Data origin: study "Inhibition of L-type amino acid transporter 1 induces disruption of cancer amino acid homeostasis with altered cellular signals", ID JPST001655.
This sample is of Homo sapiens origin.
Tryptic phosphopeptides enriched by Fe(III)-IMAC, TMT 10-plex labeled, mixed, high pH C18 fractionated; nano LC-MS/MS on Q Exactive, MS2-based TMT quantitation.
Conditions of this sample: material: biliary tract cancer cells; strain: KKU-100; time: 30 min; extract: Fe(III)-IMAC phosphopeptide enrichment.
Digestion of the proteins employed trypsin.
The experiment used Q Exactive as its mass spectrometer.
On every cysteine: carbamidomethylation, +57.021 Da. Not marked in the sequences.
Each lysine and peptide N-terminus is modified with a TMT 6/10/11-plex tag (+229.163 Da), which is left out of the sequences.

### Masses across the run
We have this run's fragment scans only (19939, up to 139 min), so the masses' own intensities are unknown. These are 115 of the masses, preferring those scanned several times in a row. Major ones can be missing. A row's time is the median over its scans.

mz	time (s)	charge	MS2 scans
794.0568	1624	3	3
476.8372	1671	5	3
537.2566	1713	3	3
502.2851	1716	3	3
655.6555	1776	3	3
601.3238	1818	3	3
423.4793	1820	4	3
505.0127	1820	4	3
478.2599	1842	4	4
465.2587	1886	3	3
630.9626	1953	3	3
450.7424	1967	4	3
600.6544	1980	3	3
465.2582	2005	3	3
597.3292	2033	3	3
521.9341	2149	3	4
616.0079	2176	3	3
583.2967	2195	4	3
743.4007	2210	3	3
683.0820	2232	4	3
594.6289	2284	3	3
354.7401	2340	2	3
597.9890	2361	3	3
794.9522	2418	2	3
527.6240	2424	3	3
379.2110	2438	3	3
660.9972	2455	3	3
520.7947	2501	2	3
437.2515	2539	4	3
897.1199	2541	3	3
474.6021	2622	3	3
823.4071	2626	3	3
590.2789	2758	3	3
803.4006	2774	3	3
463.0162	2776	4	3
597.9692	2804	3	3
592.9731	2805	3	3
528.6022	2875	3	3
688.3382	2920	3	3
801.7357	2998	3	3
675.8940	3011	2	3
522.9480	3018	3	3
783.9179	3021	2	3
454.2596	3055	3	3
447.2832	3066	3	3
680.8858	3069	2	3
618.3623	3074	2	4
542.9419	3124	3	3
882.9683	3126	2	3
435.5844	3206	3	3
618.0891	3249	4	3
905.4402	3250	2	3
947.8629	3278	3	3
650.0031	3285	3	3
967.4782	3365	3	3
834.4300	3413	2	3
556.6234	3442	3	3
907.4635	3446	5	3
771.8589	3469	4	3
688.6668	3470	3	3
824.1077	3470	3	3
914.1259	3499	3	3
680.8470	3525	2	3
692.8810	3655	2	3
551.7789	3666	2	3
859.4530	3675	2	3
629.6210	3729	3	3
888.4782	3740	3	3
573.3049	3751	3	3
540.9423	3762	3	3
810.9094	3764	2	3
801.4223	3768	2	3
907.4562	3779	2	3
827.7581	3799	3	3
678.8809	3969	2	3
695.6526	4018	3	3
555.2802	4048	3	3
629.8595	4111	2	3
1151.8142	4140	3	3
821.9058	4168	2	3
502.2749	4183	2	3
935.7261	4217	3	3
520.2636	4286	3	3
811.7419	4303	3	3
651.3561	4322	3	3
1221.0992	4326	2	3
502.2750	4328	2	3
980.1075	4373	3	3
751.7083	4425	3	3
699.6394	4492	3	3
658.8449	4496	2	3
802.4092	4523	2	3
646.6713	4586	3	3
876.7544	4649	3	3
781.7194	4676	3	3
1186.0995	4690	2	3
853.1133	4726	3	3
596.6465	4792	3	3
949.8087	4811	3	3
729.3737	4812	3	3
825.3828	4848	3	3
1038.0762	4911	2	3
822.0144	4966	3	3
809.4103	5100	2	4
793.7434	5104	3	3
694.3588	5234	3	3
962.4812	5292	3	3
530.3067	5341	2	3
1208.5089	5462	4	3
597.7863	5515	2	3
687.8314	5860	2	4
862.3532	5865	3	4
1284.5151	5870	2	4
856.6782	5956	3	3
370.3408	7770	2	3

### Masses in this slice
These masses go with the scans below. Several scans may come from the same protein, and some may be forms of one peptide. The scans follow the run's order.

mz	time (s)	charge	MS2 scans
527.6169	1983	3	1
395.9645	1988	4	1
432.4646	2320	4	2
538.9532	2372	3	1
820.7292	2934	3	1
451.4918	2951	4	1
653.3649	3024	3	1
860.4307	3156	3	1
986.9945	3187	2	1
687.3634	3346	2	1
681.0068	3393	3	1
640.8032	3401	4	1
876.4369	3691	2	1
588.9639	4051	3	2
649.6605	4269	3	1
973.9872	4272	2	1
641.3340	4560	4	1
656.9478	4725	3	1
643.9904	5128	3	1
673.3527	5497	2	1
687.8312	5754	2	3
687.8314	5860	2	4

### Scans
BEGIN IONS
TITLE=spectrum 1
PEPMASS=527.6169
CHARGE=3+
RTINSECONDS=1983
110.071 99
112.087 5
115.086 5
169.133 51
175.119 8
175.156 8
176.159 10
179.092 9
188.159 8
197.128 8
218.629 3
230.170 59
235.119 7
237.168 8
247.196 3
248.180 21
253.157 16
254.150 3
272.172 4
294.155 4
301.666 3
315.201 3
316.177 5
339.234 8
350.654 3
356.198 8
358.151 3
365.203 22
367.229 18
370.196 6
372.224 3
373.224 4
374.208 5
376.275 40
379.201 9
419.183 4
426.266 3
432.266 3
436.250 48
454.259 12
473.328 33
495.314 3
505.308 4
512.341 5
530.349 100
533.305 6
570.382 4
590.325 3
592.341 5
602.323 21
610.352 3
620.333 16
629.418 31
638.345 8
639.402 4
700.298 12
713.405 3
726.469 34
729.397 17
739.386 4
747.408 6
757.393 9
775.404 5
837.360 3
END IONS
Top hit: HS[+79.9663]PSHPVGPK (prob. 85%); HSPS[+79.9663]HPVGPK (prob. 15%)
The fragments leave the site open.
From: Trinucleotide repeat-containing gene 6B protein (TNRC6B, Q9UPQ9)
Peak annotations under the best match:
376.275  y1
473.328  y2
237.168  y2(2+)
530.349  y3
629.418  y4
726.469  y5
432.266  y6(2+)
367.229  b1
512.341  y3-H2O
436.250  b2-H3PO4
218.629  b2-H3PO4(2+)
533.305  b3-H3PO4
620.333  b4-H3PO4
700.298  b4-H2O
350.654  b4-H2O(2+)
757.393  b5-H3PO4
837.360  b5-H2O
379.201  b5-H3PO4(2+)
419.183  b5-H2O(2+)
339.234  a1
169.133  internal PV-CO
197.128  internal PV
235.119  internal HP
254.150  internal PVG
110.071  Imm-H
230.170  cleaved tag

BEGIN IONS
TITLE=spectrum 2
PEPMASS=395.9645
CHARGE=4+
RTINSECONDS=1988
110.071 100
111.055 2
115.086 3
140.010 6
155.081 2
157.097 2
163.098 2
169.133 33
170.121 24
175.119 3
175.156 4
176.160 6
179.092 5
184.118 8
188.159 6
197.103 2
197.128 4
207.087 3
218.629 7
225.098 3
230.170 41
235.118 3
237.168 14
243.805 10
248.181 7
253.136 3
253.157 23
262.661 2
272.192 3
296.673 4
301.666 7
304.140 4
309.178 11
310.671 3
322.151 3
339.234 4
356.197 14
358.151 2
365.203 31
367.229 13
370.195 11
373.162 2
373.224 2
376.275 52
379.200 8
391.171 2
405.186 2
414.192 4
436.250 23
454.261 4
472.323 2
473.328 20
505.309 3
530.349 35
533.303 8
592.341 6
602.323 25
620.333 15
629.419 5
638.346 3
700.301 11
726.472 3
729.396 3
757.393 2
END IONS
Same neutral mass as scan 1, in a different charge state and at about the same time. The peaks in common include that scan's b1, y1, y2, y2(2+), y3, y4 and y5.
Top hit: HS[+79.9663]PSHPVGPK (prob. 95%)
From: Trinucleotide repeat-containing gene 6B protein (TNRC6B, Q9UPQ9)
Peak annotations:
376.275  y1
473.328  y2
237.168  y2(2+)
530.349  y3
629.419  y4
726.472  y5
262.661  y8(4+)
367.229  b1
184.118  b1(2+)
436.250  b2-H3PO4
218.629  b2-H3PO4(2+)
533.303  b3-H3PO4
620.333  b4-H3PO4
700.301  b4-H2O
310.671  b4-H3PO4(2+)
757.393  b5-H3PO4
379.200  b5-H3PO4(2+)
339.234  a1
155.081  internal GP
157.097  internal VG
169.133  internal PV-CO
197.103  internal SH-CO
197.128  internal PV
207.087  internal SH-H2O
225.098  internal SH
235.118  internal HP
304.140  internal PSH-H2O
322.151  internal PSH
110.071  Imm-H
230.170  cleaved tag

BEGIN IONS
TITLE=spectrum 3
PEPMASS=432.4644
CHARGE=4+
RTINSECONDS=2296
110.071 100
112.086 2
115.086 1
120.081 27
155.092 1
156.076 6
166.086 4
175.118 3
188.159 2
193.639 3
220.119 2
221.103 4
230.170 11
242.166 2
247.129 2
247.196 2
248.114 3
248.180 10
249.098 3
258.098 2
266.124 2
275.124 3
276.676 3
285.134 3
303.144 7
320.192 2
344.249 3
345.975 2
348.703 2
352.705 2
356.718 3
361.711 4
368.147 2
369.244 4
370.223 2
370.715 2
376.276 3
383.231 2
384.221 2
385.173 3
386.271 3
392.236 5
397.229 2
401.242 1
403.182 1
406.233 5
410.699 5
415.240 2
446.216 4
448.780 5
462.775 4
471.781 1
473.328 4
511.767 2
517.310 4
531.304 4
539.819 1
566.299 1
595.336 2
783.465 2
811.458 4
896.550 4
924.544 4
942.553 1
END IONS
Top hit: RPS[+79.9663]STALHQHHF (prob. 85%); RPSS[+79.9663]TALHQHHF (prob. 15%)
The fragments leave the site open.
From: LIM domain-containing protein 1 (LIMD1, Q9UGP4)
Peak annotations under the best match:
166.086  y1
303.144  y2
386.271  b1
193.639  b1(2+)
242.166  b2(2+)
511.767  b7(2+)
285.134  y2-H2O
276.676  b3-H3PO4(2+)
320.192  b4-H3PO4(2+)
370.715  b5-H3PO4(2+)
410.699  b5-H2O(2+)
811.458  b6-H3PO4
406.233  b6-H3PO4(2+)
446.216  b6-H2O(2+)
924.544  b7-H3PO4
462.775  b7-H3PO4(2+)
531.304  b8-H3PO4(2+)
595.336  b9-H3PO4(2+)
247.129  internal HH-CO
266.124  internal HQ
275.124  internal HH
403.182  internal HQH
110.071  Imm-H
112.086  Imm-R-NH3
120.081  Imm-F
230.170  cleaved tag

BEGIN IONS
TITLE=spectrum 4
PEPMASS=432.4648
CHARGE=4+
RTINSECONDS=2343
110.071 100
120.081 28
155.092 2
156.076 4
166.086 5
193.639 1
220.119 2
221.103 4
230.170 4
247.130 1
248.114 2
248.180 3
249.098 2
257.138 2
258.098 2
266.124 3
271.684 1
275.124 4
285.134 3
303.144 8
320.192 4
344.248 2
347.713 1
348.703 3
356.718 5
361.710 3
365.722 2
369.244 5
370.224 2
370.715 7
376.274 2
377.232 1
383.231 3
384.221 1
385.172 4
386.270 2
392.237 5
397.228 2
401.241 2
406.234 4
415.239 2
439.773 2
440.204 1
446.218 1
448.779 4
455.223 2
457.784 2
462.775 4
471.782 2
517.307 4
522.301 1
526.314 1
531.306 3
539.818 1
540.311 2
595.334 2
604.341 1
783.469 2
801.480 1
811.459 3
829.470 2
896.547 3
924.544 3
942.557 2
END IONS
The same precursor as scan 3. A modification may sit on another residue here, which would move the fragments between the two sites. Shared peaks include scan 3's b1, b1(2+), y1 and y2.
Top hit: RPSS[+79.9663]TALHQHHF (prob. 55%); RPS[+79.9663]STALHQHHF (prob. 40%)
The fragments leave the site open.
From: LIM domain-containing protein 1 (LIMD1, Q9UGP4)
Peak annotations under the best match:
166.086  y1
303.144  y2
440.204  y3
386.270  b1
193.639  b1(2+)
455.223  b6(2+)
285.134  y2-H2O
320.192  b4-H3PO4(2+)
370.715  b5-H3PO4(2+)
811.459  b6-H3PO4
406.234  b6-H3PO4(2+)
446.218  b6-H2O(2+)
924.544  b7-H3PO4
462.775  b7-H3PO4(2+)
531.306  b8-H3PO4(2+)
595.334  b9-H3PO4(2+)
247.130  internal HH-CO
266.124  internal HQ
275.124  internal HH
110.071  Imm-H
120.081  Imm-F
230.170  cleaved tag

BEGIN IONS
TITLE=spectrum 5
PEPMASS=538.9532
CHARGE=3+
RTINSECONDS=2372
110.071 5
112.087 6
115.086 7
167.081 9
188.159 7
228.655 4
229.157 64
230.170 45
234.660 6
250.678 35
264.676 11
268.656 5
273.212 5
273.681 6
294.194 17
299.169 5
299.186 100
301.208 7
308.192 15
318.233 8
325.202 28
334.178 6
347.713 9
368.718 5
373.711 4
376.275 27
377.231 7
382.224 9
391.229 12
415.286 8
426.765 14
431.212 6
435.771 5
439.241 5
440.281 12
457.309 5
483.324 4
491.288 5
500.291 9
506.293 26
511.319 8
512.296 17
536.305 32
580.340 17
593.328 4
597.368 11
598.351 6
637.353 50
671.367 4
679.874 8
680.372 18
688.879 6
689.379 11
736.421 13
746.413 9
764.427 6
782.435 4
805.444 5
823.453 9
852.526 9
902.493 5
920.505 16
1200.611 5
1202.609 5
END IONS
Top hit: ARAS[+79.9663]PSVTCK (prob. 99%)
From: Zinc finger protein 609 (ZNF609, O15014)
Peak annotations:
376.275  y1
536.305  y2
268.656  y2(2+)
637.353  y3
736.421  y4
368.718  y4(2+)
823.453  y5
920.505  y6
301.208  b1
457.309  b2
229.157  b2(2+)
264.676  b3(2+)
805.444  y5-H2O
902.493  y6-H2O
440.281  b2-NH3
511.319  b3-NH3
597.368  b4-H3PO4
299.186  b4-H3PO4(2+)
347.713  b5-H3PO4(2+)
391.229  b6-H3PO4(2+)
431.212  b6-H2O(2+)
491.288  b8-H3PO4(2+)
273.212  a1
506.293  precursor-H3PO4(3+)
112.087  Imm-R-NH3
230.170  cleaved tag

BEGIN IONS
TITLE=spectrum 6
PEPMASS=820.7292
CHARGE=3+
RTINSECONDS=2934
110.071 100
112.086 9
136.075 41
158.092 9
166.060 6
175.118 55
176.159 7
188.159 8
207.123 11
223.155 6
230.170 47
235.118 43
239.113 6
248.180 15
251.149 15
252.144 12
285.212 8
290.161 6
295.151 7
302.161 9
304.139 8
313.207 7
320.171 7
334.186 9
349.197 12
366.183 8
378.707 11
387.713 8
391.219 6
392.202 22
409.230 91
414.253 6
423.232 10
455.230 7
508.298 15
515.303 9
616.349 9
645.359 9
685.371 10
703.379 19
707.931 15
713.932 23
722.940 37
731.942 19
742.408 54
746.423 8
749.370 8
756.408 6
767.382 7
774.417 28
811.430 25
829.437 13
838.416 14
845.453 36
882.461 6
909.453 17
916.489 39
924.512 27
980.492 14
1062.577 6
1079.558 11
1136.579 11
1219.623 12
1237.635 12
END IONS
Top hit: M[+15.9949]TTTSAAAYGTHLS[+79.9663]PHVPHR (prob. 95%)
From: Integrin beta-4 (ITGB4, P16144)
Peak annotations:
175.118  y1
409.230  y3
508.298  y4
645.359  y5
742.408  y6
767.382  b5
838.416  b6
909.453  b7
980.492  b8
158.092  y1-NH3
295.151  y2-NH3
391.219  y3-H2O
392.202  y3-NH3
811.430  y7-H3PO4
924.512  y8-H3PO4
414.253  b2-CH4SO
515.303  b3-CH4SO
616.349  b4-CH4SO
703.379  b5-CH4SO
749.370  b5-H2O
774.417  b6-CH4SO
845.453  b7-CH4SO
916.489  b8-CH4SO
1079.558  b9-CH4SO
1136.579  b10-CH4SO
207.123  internal PH-CO
223.155  internal HL-CO
235.118  internal PH
239.113  internal TH
251.149  internal HL
334.186  internal PHV
110.071  Imm-H
112.086  Imm-R-NH3
136.075  Imm-Y
230.170  cleaved tag

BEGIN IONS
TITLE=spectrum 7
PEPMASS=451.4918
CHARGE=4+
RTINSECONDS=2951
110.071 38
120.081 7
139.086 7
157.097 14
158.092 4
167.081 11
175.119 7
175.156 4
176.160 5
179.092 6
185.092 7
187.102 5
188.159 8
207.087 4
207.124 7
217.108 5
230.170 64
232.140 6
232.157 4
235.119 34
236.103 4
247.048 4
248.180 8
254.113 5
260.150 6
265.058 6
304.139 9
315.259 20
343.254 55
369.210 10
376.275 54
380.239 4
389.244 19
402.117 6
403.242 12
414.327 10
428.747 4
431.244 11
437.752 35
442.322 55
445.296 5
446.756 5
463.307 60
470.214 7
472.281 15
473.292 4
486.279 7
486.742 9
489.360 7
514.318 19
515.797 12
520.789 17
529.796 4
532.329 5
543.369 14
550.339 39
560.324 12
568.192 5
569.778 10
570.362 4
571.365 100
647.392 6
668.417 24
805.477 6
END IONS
Top hit: LVEPHS[+79.9663]PSPSSK (prob. 95%)
From: Zinc finger protein 609 (ZNF609, O15014)
Peak annotations:
376.275  y1
463.307  y2
232.157  y2(2+)
550.339  y3
647.392  y4
343.254  b1
442.322  b2
571.365  b3
668.417  b4
805.477  b5
403.242  b5(2+)
486.742  b6(2+)
445.296  y2-H2O
532.329  y3-H2O
437.752  b6-H3PO4(2+)
486.279  b7-H3PO4(2+)
529.796  b8-H3PO4(2+)
569.778  b8-H2O(2+)
315.259  a1
414.327  a2
543.369  a3
157.097  internal PS-CO
167.081  internal PS-H2O
185.092  internal PS
207.124  internal PH-CO
235.119  internal PH
247.048  internal S[+79.9663]P-H2O
265.058  internal S[+79.9663]P
402.117  internal PHS[+79.9663]
110.071  Imm-H
230.170  cleaved tag

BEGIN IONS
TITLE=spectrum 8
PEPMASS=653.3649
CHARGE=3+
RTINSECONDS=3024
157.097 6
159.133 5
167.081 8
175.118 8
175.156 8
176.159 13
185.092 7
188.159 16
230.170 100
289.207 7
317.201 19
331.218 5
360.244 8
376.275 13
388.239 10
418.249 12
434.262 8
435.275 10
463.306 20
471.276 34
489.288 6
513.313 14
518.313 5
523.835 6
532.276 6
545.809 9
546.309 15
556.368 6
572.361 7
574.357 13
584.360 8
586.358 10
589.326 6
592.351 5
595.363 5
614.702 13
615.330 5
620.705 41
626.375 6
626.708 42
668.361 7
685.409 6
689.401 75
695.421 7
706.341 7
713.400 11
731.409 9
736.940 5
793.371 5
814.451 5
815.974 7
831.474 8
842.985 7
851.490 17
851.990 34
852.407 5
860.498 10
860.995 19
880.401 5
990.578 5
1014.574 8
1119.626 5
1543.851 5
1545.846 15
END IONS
Top hit: SAT[+79.9663]LETKPESK (prob. 95%)
From: Interferon gamma receptor 1 (IFNGR1, P15260)
Peak annotations:
376.275  y1
463.306  y2
592.351  y3
689.401  y4
523.835  y5(2+)
574.357  y6(2+)
695.421  y8(2+)
317.201  b1
388.239  b2
736.940  y9-H3PO4(2+)
471.276  b3-H3PO4
584.360  b4-H3PO4
713.400  b5-H3PO4
793.371  b5-H2O
814.451  b6-H3PO4
586.358  b7-H3PO4(2+)
289.207  a1
360.244  a2
620.705  precursor-H3PO4(3+)
556.368  internal TKP
685.409  internal ETKP
230.170  cleaved tag

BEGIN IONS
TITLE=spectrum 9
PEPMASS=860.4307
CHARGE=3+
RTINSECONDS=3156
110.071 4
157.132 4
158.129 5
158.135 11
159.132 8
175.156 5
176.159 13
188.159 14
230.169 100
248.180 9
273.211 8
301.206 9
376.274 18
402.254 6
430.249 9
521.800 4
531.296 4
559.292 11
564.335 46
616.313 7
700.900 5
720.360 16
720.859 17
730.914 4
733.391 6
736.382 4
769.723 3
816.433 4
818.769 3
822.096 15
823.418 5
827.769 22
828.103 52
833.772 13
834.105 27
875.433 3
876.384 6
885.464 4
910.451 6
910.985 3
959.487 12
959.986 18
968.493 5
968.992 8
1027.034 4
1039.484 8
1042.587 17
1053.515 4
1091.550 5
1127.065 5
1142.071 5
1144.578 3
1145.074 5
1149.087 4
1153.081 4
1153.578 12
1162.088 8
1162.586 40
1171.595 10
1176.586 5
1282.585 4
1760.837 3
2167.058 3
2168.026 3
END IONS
Top hit: AEEGKS[+79.9663]PFRESSGDGMK (prob. 99%)
From: Zinc finger protein 609 (ZNF609, O15014)
Peak annotations:
376.274  y1
564.335  y3
736.382  y5
823.418  y6
910.451  y7
1039.484  y8
720.360  y11(2+)
301.206  b1
430.249  b2
559.292  b3
616.313  b4
1042.587  b6-H3PO4
521.800  b6-H3PO4(2+)
959.487  b14-H3PO4(2+)
1053.515  b16-H3PO4(2+)
273.211  a1
402.254  a2
531.296  a3
827.769  precursor-H3PO4(3+)
230.169  cleaved tag
720.859  y11(2+) M+1
828.103  precursor-H3PO4(3+) M+1
959.986  b14-H3PO4(2+) M+1

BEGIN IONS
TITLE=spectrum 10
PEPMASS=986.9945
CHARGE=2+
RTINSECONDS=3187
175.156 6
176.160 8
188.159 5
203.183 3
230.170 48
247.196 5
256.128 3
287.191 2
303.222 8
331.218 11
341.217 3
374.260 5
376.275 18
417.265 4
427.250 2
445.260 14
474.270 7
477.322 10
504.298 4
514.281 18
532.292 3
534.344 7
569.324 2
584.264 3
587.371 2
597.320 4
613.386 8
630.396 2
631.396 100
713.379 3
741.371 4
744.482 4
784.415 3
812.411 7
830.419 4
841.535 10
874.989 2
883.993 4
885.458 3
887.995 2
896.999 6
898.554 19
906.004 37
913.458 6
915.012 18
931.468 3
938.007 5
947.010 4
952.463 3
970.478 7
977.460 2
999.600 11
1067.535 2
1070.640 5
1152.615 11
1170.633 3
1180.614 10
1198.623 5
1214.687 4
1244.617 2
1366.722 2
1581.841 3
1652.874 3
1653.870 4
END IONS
Top hit: TNS[+79.9663]M[+15.9949]GSATGPLPGTK (prob. 85%); TNSM[+15.9949]GS[+79.9663]ATGPLPGTK (prob. 15%)
The fragments leave the site open.
From: Zinc finger protein 609 (ZNF609, O15014)
Peak annotations under the best match:
376.275  y1
477.322  y2
534.344  y3
631.396  y4
744.482  y5
841.535  y6
898.554  y7
999.600  y8
1070.640  y9
1214.687  y11
331.218  b1
445.260  b2
613.386  y4-H2O
427.250  b2-H2O
514.281  b3-H3PO4
977.460  b8-H3PO4
1244.617  b11-H3PO4
303.222  a1
417.265  a2
584.264  a3
938.007  precursor-H3PO4(2+)
256.128  internal TGP
230.170  cleaved tag

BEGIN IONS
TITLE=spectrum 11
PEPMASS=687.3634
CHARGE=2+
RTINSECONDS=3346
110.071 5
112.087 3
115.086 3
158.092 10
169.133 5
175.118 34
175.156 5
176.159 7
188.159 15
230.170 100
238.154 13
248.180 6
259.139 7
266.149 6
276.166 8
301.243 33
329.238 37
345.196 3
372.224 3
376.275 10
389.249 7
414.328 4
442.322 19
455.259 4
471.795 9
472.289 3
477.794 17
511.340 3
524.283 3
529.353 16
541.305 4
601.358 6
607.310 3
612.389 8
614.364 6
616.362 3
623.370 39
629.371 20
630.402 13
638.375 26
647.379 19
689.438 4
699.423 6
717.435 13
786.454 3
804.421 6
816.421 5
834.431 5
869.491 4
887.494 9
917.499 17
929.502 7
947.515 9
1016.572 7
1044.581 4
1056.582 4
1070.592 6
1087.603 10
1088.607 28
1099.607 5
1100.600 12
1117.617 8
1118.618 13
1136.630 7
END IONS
Top hit: VLSTSST[+79.9663]LTR (prob. 70%); VLSTSS[+79.9663]TLTR (prob. 20%); VLSTS[+79.9663]STLTR (prob. 5%)
The fragments leave the site open.
From: Integrin beta-4 (ITGB4, P16144)
Peak annotations under the best match:
175.118  y1
276.166  y2
389.249  y3
329.238  b1
442.322  b2
529.353  b3
630.402  b4
717.435  b5
158.092  y1-NH3
259.139  y2-NH3
372.224  y3-NH3
472.289  y4-H3PO4
834.431  y8-H3PO4
947.515  y9-H3PO4
511.340  b3-H2O
612.389  b4-H2O
699.423  b5-H2O
786.454  b6-H2O
887.494  b7-H3PO4
301.243  a1
414.328  a2
689.438  a5
638.375  precursor-H3PO4(2+)
112.087  Imm-R-NH3
230.170  cleaved tag

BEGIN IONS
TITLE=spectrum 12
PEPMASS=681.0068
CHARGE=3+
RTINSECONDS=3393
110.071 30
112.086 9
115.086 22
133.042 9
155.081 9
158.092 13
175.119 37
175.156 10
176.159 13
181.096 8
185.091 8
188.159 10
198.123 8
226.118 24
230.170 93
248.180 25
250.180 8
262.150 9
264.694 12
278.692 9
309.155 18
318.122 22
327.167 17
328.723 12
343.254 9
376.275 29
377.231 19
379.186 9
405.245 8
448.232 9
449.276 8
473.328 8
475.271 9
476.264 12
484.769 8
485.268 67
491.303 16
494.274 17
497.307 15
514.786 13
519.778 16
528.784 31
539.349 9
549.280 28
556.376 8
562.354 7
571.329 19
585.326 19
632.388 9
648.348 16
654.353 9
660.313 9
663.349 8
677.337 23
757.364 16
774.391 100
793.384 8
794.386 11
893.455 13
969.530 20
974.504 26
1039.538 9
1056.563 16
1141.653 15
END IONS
Top hit: LRGQS[+79.9663]TDSLPQTICR (prob. 90%); LRGQST[+79.9663]DSLPQTICR (prob. 5%)
The fragments leave the site open.
From: FERM domain-containing protein 6 (FRMD6, Q96NE9)
Peak annotations under the best match:
175.119  y1
448.232  y3
549.280  y4
677.337  y5
774.391  y6
974.504  y8
343.254  b1
250.180  b2(2+)
556.376  b3
278.692  b3(2+)
158.092  y1-NH3
318.122  y2-NH3
660.313  y5-NH3
757.364  y6-NH3
379.186  y6-NH3(2+)
539.349  b3-NH3
377.231  b5-H3PO4(2+)
969.530  b7-H3PO4
485.268  b7-H3PO4(2+)
1056.563  b8-H3PO4
528.784  b8-H3PO4(2+)
585.326  b9-H3PO4(2+)
648.348  precursor-H3PO4(3+)
198.123  internal PQ-CO
226.118  internal PQ
309.155  internal PQT-H2O
327.167  internal PQT
112.086  Imm-R-NH3
133.042  Imm-C(cam)
230.170  cleaved tag

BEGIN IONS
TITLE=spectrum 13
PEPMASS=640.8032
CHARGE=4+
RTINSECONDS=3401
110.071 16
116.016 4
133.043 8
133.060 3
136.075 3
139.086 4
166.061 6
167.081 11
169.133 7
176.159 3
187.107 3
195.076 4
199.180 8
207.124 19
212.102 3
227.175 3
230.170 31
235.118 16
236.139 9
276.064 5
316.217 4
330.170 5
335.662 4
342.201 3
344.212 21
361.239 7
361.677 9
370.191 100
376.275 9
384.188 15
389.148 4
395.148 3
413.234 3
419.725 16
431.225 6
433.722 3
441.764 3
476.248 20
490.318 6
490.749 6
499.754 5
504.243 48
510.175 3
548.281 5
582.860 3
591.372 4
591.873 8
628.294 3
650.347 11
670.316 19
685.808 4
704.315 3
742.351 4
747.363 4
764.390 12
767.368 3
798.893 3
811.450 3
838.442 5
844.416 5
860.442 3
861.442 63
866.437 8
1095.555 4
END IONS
Top hit: NCPS[+79.9663]PVLIDCPHPNCNK (prob. 99%)
From: Zinc finger protein 609 (ZNF609, O15014)
Peak annotations:
376.275  y1
490.318  y2
650.347  y3
764.390  y4
861.442  y5
431.225  y5(2+)
499.754  y6(2+)
1095.555  y7
548.281  y7(2+)
628.294  y8(2+)
685.808  y9(2+)
742.351  y10(2+)
798.893  y11(2+)
344.212  b1
504.243  b2
747.363  y4-NH3
844.416  y5-NH3
670.316  b4-H3PO4
767.368  b5-H3PO4
866.437  b6-H3PO4
316.217  a1
476.248  a2
199.180  internal LI-CO
207.124  internal PH-CO
212.102  internal PN
227.175  internal LI
235.118  internal PH
276.064  internal DC
342.201  internal LID
389.148  internal IDC
395.148  internal CPH
510.175  internal DCPH
110.071  Imm-H
133.043  Imm-C(cam)
230.170  cleaved tag

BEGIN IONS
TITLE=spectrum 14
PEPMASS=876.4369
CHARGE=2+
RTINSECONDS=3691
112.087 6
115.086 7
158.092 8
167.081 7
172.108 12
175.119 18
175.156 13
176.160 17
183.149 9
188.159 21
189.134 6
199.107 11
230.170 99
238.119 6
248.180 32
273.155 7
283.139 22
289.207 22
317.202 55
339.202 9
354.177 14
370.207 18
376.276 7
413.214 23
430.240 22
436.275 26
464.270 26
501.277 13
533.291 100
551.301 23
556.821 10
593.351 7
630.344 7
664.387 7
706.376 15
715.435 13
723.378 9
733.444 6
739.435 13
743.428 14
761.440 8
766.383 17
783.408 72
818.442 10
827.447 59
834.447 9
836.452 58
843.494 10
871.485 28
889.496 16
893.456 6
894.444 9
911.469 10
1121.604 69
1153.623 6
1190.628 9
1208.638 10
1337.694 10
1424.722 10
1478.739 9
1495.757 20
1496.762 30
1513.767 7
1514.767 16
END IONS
Top hit: SFS[+79.9663]PLQPGQAPTGR (prob. 99%)
From: Autophagy-related protein 9A (ATG9A, Q7Z3C6)
Peak annotations:
175.119  y1
430.240  y4
501.277  y5
783.408  y8
911.469  y9
1121.604  y11
317.202  b1
464.270  b2
158.092  y1-NH3
413.214  y4-NH3
766.383  y8-NH3
893.456  y9-H2O
894.444  y9-NH3
1190.628  y12-H3PO4
1337.694  y13-H3PO4
533.291  b3-H3PO4
630.344  b4-H3PO4
743.428  b5-H3PO4
871.485  b6-H3PO4
1153.623  b9-H3PO4
289.207  a1
436.275  a2
827.447  precursor-H3PO4(2+)
199.107  internal PT
283.139  internal QPG
339.202  internal PLQ
354.177  internal PGQA
112.087  Imm-R-NH3
230.170  cleaved tag

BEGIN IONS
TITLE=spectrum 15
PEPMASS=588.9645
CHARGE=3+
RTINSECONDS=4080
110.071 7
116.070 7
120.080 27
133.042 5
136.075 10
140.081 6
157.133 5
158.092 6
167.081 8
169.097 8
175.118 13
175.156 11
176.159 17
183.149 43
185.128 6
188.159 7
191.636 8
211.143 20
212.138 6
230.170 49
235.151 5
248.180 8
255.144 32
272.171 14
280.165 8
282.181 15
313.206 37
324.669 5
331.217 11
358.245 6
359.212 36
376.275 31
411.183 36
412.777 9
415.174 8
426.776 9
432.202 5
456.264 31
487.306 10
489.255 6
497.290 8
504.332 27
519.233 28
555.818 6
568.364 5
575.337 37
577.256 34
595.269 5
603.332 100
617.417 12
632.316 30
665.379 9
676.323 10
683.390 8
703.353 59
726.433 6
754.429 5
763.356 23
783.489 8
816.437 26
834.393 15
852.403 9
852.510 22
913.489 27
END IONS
Top hit: T[+79.9663]PSVSAPLALSCPR (prob. 98%)
From: LIM domain-containing protein 1 (LIMD1, Q9UGP4)
Peak annotations:
175.118  y1
272.171  y2
432.202  y3
519.233  y4
632.316  y5
703.353  y6
816.437  y7
913.489  y8
411.183  b1
595.269  b3
852.403  b6
158.092  y1-NH3
255.144  y2-NH3
415.174  y3-NH3
497.290  b3-H3PO4
577.256  b3-H2O
676.323  b4-H2O
683.390  b5-H3PO4
763.356  b5-H2O
754.429  b6-H3PO4
834.393  b6-H2O
282.181  internal APL
133.042  Imm-C(cam)
230.170  cleaved tag

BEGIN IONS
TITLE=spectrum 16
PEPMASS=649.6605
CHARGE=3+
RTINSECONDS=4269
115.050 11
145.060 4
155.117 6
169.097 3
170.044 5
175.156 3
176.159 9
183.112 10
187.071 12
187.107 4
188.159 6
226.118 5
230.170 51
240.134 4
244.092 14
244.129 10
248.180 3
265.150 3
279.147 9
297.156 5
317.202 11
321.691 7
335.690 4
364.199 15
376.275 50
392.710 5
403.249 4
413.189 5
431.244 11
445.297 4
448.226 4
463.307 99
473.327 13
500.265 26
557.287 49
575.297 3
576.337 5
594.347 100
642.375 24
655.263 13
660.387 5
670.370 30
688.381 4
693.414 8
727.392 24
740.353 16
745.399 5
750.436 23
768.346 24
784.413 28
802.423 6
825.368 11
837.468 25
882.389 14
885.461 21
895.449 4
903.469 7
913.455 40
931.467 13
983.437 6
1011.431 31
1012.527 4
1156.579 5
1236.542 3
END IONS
Top hit: SNS[+79.9663]GLGGEVSGVMSK (prob. 99%)
From: LIM domain-containing protein 1 (LIMD1, Q9UGP4)
Peak annotations:
376.275  y1
463.307  y2
594.347  y3
693.414  y4
750.436  y5
837.468  y6
317.202  b1
431.244  b2
655.263  b4
768.346  b5
825.368  b6
882.389  b7
1011.431  b8
445.297  y2-H2O
576.337  y3-H2O
500.265  b3-H3PO4
557.287  b4-H3PO4
670.370  b5-H3PO4
727.392  b6-H3PO4
784.413  b7-H3PO4
913.455  b8-H3PO4
1012.527  b9-H3PO4
1156.579  b11-H3PO4
1236.542  b11-H2O
403.249  a2
740.353  a5
983.437  a8
115.050  internal GG
145.060  internal SG
169.097  internal VS-H2O
187.071  internal GE
187.107  internal VS
226.118  internal VSG-H2O
244.092  internal GGE
244.129  internal VSG
230.170  cleaved tag

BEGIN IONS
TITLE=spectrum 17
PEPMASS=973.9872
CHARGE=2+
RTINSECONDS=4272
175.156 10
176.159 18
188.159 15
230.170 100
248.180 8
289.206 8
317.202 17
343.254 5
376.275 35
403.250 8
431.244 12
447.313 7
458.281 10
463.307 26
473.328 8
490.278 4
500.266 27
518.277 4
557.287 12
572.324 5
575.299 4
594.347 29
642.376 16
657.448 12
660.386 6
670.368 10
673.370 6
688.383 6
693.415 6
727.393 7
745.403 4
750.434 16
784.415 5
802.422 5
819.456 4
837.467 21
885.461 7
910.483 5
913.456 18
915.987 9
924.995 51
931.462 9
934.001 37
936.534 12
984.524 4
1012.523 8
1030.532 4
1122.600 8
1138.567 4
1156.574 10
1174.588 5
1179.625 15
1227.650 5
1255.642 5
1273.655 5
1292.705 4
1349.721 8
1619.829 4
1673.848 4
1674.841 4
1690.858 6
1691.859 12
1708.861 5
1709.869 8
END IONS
The same neutral mass as scan 16, in a different charge state and at about the same time. Recurring here: scan 16's b1, b2, y1, y2, y3, y4, y5 and y6.
Top hit: SNS[+79.9663]GLGGEVSGVMSK (prob. 99%)
From: LIM domain-containing protein 1 (LIMD1, Q9UGP4)
Peak annotations:
376.275  y1
463.307  y2
594.347  y3
693.415  y4
750.434  y5
837.467  y6
936.534  y7
1122.600  y9
1179.625  y10
1292.705  y11
1349.721  y12
317.202  b1
431.244  b2
819.456  y6-H2O
500.266  b3-H3PO4
557.287  b4-H3PO4
670.368  b5-H3PO4
727.393  b6-H3PO4
784.415  b7-H3PO4
913.456  b8-H3PO4
1012.523  b9-H3PO4
1156.574  b11-H3PO4
1255.642  b12-H3PO4
289.206  a1
403.250  a2
924.995  precursor-H3PO4(2+)
230.170  cleaved tag

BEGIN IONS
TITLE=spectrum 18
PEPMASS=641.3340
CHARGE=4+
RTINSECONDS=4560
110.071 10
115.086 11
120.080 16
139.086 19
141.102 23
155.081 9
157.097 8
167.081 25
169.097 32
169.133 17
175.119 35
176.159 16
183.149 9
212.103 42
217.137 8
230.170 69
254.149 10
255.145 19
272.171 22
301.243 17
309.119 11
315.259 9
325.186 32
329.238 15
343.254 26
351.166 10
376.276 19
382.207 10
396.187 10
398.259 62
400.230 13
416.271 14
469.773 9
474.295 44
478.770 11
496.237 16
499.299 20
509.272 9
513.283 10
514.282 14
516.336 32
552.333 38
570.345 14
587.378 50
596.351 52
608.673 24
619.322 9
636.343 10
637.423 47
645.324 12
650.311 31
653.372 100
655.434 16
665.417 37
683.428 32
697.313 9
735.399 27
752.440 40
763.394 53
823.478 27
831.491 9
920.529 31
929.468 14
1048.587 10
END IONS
Top hit: VS[+79.9663]PGLPSPNLENGAPAVGPVQPR (prob. 90%)
From: LIM domain-containing protein 1 (LIMD1, Q9UGP4)
Peak annotations:
175.119  y1
272.171  y2
400.230  y3
499.299  y4
596.351  y5
653.372  y6
752.440  y7
823.478  y8
920.529  y9
1048.587  y11
329.238  b1
496.237  b2
650.311  b4
763.394  b5
255.145  y2-NH3
636.343  y6-NH3
398.259  b2-H3PO4
552.333  b4-H3PO4
665.417  b5-H3PO4
929.468  b7-H2O
301.243  a1
735.399  a5
141.102  internal AP-CO
155.081  internal PG
157.097  internal VG
169.097  internal AP
212.103  internal PN
254.149  internal VGP
325.186  internal PNL
382.207  internal GPVQ
396.187  internal PSPN
509.272  internal PSPNL
230.170  cleaved tag

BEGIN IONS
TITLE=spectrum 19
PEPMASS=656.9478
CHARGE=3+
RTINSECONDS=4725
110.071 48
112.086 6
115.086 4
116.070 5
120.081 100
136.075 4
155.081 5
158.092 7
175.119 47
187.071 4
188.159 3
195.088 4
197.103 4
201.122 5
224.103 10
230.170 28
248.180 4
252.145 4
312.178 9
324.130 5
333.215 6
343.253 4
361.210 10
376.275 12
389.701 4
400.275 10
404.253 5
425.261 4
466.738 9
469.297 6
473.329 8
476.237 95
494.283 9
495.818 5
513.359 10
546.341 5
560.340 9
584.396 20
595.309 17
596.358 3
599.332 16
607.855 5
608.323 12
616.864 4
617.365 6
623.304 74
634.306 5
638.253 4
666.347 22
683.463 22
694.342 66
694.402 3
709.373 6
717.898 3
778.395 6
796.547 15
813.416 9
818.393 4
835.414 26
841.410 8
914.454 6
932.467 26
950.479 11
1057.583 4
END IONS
Top hit: MDFAFPGS[+79.9663]TNS[+79.9663]LHR (prob. 95%)
From: Integrin beta-4 (ITGB4, P16144)
Peak annotations:
175.119  y1
312.178  y2
425.261  y3
638.253  y10(2+)
361.210  b1
476.237  b2
623.304  b3
694.342  b4
841.410  b5
158.092  y1-NH3
494.283  y4-H3PO4
608.323  y5-H3PO4
709.373  y6-H3PO4
333.215  a1
595.309  a3
666.347  a4
813.416  a5
155.081  internal PG
110.071  Imm-H
112.086  Imm-R-NH3
120.081  Imm-F
230.170  cleaved tag

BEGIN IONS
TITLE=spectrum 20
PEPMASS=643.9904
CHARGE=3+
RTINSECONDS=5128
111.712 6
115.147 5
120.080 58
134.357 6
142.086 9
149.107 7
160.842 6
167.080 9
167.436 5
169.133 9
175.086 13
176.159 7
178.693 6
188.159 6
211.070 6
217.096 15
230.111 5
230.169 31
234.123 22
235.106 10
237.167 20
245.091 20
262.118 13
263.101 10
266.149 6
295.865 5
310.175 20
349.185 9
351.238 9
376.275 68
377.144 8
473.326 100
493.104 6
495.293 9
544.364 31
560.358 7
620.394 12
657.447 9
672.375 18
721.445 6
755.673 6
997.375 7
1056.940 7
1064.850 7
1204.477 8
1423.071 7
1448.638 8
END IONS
Top hit: no peptide assigned

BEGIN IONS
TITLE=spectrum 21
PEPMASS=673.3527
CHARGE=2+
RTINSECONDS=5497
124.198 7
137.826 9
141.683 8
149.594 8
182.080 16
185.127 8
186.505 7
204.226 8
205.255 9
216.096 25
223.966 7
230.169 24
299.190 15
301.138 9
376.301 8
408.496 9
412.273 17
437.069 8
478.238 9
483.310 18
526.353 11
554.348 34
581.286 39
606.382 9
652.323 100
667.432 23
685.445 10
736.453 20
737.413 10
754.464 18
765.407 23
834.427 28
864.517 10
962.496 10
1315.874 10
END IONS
Top hit: IGT[+79.9663]CQTK (prob. 30%); LGT[+79.9663]CQTK (prob. 30%)
Mass alone cannot separate the I and L versions.
From: Inositol 1,4,5-trisphosphate-gated calcium channel ITPR2 (ITPR2, Q14571) (or a close relative), if the peptide is right
Peak annotations under the best match:
765.407  y4
581.286  b3
483.310  b3-H3PO4
230.169  cleaved tag

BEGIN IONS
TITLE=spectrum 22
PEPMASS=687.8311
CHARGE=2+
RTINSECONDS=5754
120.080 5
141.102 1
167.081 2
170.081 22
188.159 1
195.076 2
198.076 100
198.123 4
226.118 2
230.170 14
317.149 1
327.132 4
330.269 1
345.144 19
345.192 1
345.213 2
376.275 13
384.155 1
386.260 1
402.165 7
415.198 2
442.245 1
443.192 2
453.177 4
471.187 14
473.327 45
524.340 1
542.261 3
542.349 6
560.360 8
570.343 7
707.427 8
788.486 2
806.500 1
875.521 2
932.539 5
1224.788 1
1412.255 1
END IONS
Top hit: S[+79.9663]PGPS[+79.9663]SPK (prob. 55%); S[+79.9663]PGPSS[+79.9663]PK (prob. 30%)
The fragments leave the site open.
From: LIM domain kinase 2 (LIMK2, P53671)
Peak annotations under the best match:
376.275  y1
473.327  y2
560.360  y3
542.349  y3-H2O
230.170  cleaved tag

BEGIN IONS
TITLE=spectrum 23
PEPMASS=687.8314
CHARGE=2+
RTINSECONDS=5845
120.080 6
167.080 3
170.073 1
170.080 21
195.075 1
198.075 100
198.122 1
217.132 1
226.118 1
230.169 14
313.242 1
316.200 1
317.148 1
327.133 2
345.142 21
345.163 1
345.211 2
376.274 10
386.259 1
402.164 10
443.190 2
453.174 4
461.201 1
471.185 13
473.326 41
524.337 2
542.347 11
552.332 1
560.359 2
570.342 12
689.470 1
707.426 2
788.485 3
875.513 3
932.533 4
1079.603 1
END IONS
Top hit: S[+79.9663]PGPSS[+79.9663]PK (prob. 50%); S[+79.9663]PGPS[+79.9663]SPK (prob. 30%); SPGPS[+79.9663]S[+79.9663]PK (prob. 5%)
The fragments leave the site open.
From: LIM domain kinase 2 (LIMK2, P53671)
Peak annotations under the best match:
376.274  y1
473.326  y2
542.347  y3-H3PO4
230.169  cleaved tag

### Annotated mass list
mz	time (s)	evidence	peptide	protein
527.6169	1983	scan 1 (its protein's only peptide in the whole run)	HS[+79.9663]PSHPVGPK (site uncertain)	TNRC6B (rests on one peptide)
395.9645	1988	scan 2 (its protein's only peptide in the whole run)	HS[+79.9663]PSHPVGPK	TNRC6B (rests on one peptide)
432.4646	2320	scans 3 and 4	RPS[+79.9663]STALHQHHF (site uncertain)	LIMD1
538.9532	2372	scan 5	ARAS[+79.9663]PSVTCK	ZNF609
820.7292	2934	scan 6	M[+15.9949]TTTSAAAYGTHLS[+79.9663]PHVPHR	ITGB4
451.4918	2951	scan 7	LVEPHS[+79.9663]PSPSSK	ZNF609
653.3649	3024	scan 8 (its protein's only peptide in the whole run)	SAT[+79.9663]LETKPESK	IFNGR1 (rests on one peptide)
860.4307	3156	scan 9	AEEGKS[+79.9663]PFRESSGDGMK	ZNF609
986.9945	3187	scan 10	TNS[+79.9663]M[+15.9949]GSATGPLPGTK (site uncertain)	ZNF609
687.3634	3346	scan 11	VLSTSST[+79.9663]LTR (site uncertain)	ITGB4
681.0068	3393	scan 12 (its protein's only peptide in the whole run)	LRGQS[+79.9663]TDSLPQTICR (site uncertain)	FRMD6 (rests on one peptide)
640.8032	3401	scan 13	NCPS[+79.9663]PVLIDCPHPNCNK	ZNF609
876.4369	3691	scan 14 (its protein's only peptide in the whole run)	SFS[+79.9663]PLQPGQAPTGR	ATG9A (rests on one peptide)
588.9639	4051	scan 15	T[+79.9663]PSVSAPLALSCPR	LIMD1
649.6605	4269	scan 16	SNS[+79.9663]GLGGEVSGVMSK	LIMD1
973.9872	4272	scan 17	SNS[+79.9663]GLGGEVSGVMSK	LIMD1
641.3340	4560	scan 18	VS[+79.9663]PGLPSPNLENGAPAVGPVQPR	LIMD1
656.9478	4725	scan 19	MDFAFPGS[+79.9663]TNS[+79.9663]LHR	ITGB4
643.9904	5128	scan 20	unassigned	-
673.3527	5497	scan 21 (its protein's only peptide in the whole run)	IGT[+79.9663]CQTK (only a guess)	ITPR2 (or a close relative), if the peptide is right (rests on one peptide)
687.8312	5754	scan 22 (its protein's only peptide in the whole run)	S[+79.9663]PGPS[+79.9663]SPK (site uncertain)	LIMK2 (rests on one peptide)
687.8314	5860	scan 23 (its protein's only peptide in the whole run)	S[+79.9663]PGPSS[+79.9663]PK (site uncertain)	LIMK2 (rests on one peptide)

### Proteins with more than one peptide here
- Scans 3, 4, 15, 16, 17 and 18: 4 peptides of LIM domain-containing protein 1 (LIMD1, Q9UGP4). These scans cover residues 271-307, 314-328 and 665-676 of its 676 residues.
- Scans 5, 7, 9, 10 and 13: 5 peptides of Zinc finger protein 609 (ZNF609, O15014). These scans cover residues 465-479, 488-504, 571-582, 753-769 and 1282-1291 of its 1411 residues.
- Scans 6, 11 and 19: 3 peptides of Integrin beta-4 (ITGB4, P16144). These scans cover residues 1447-1490 of its 1822 residues.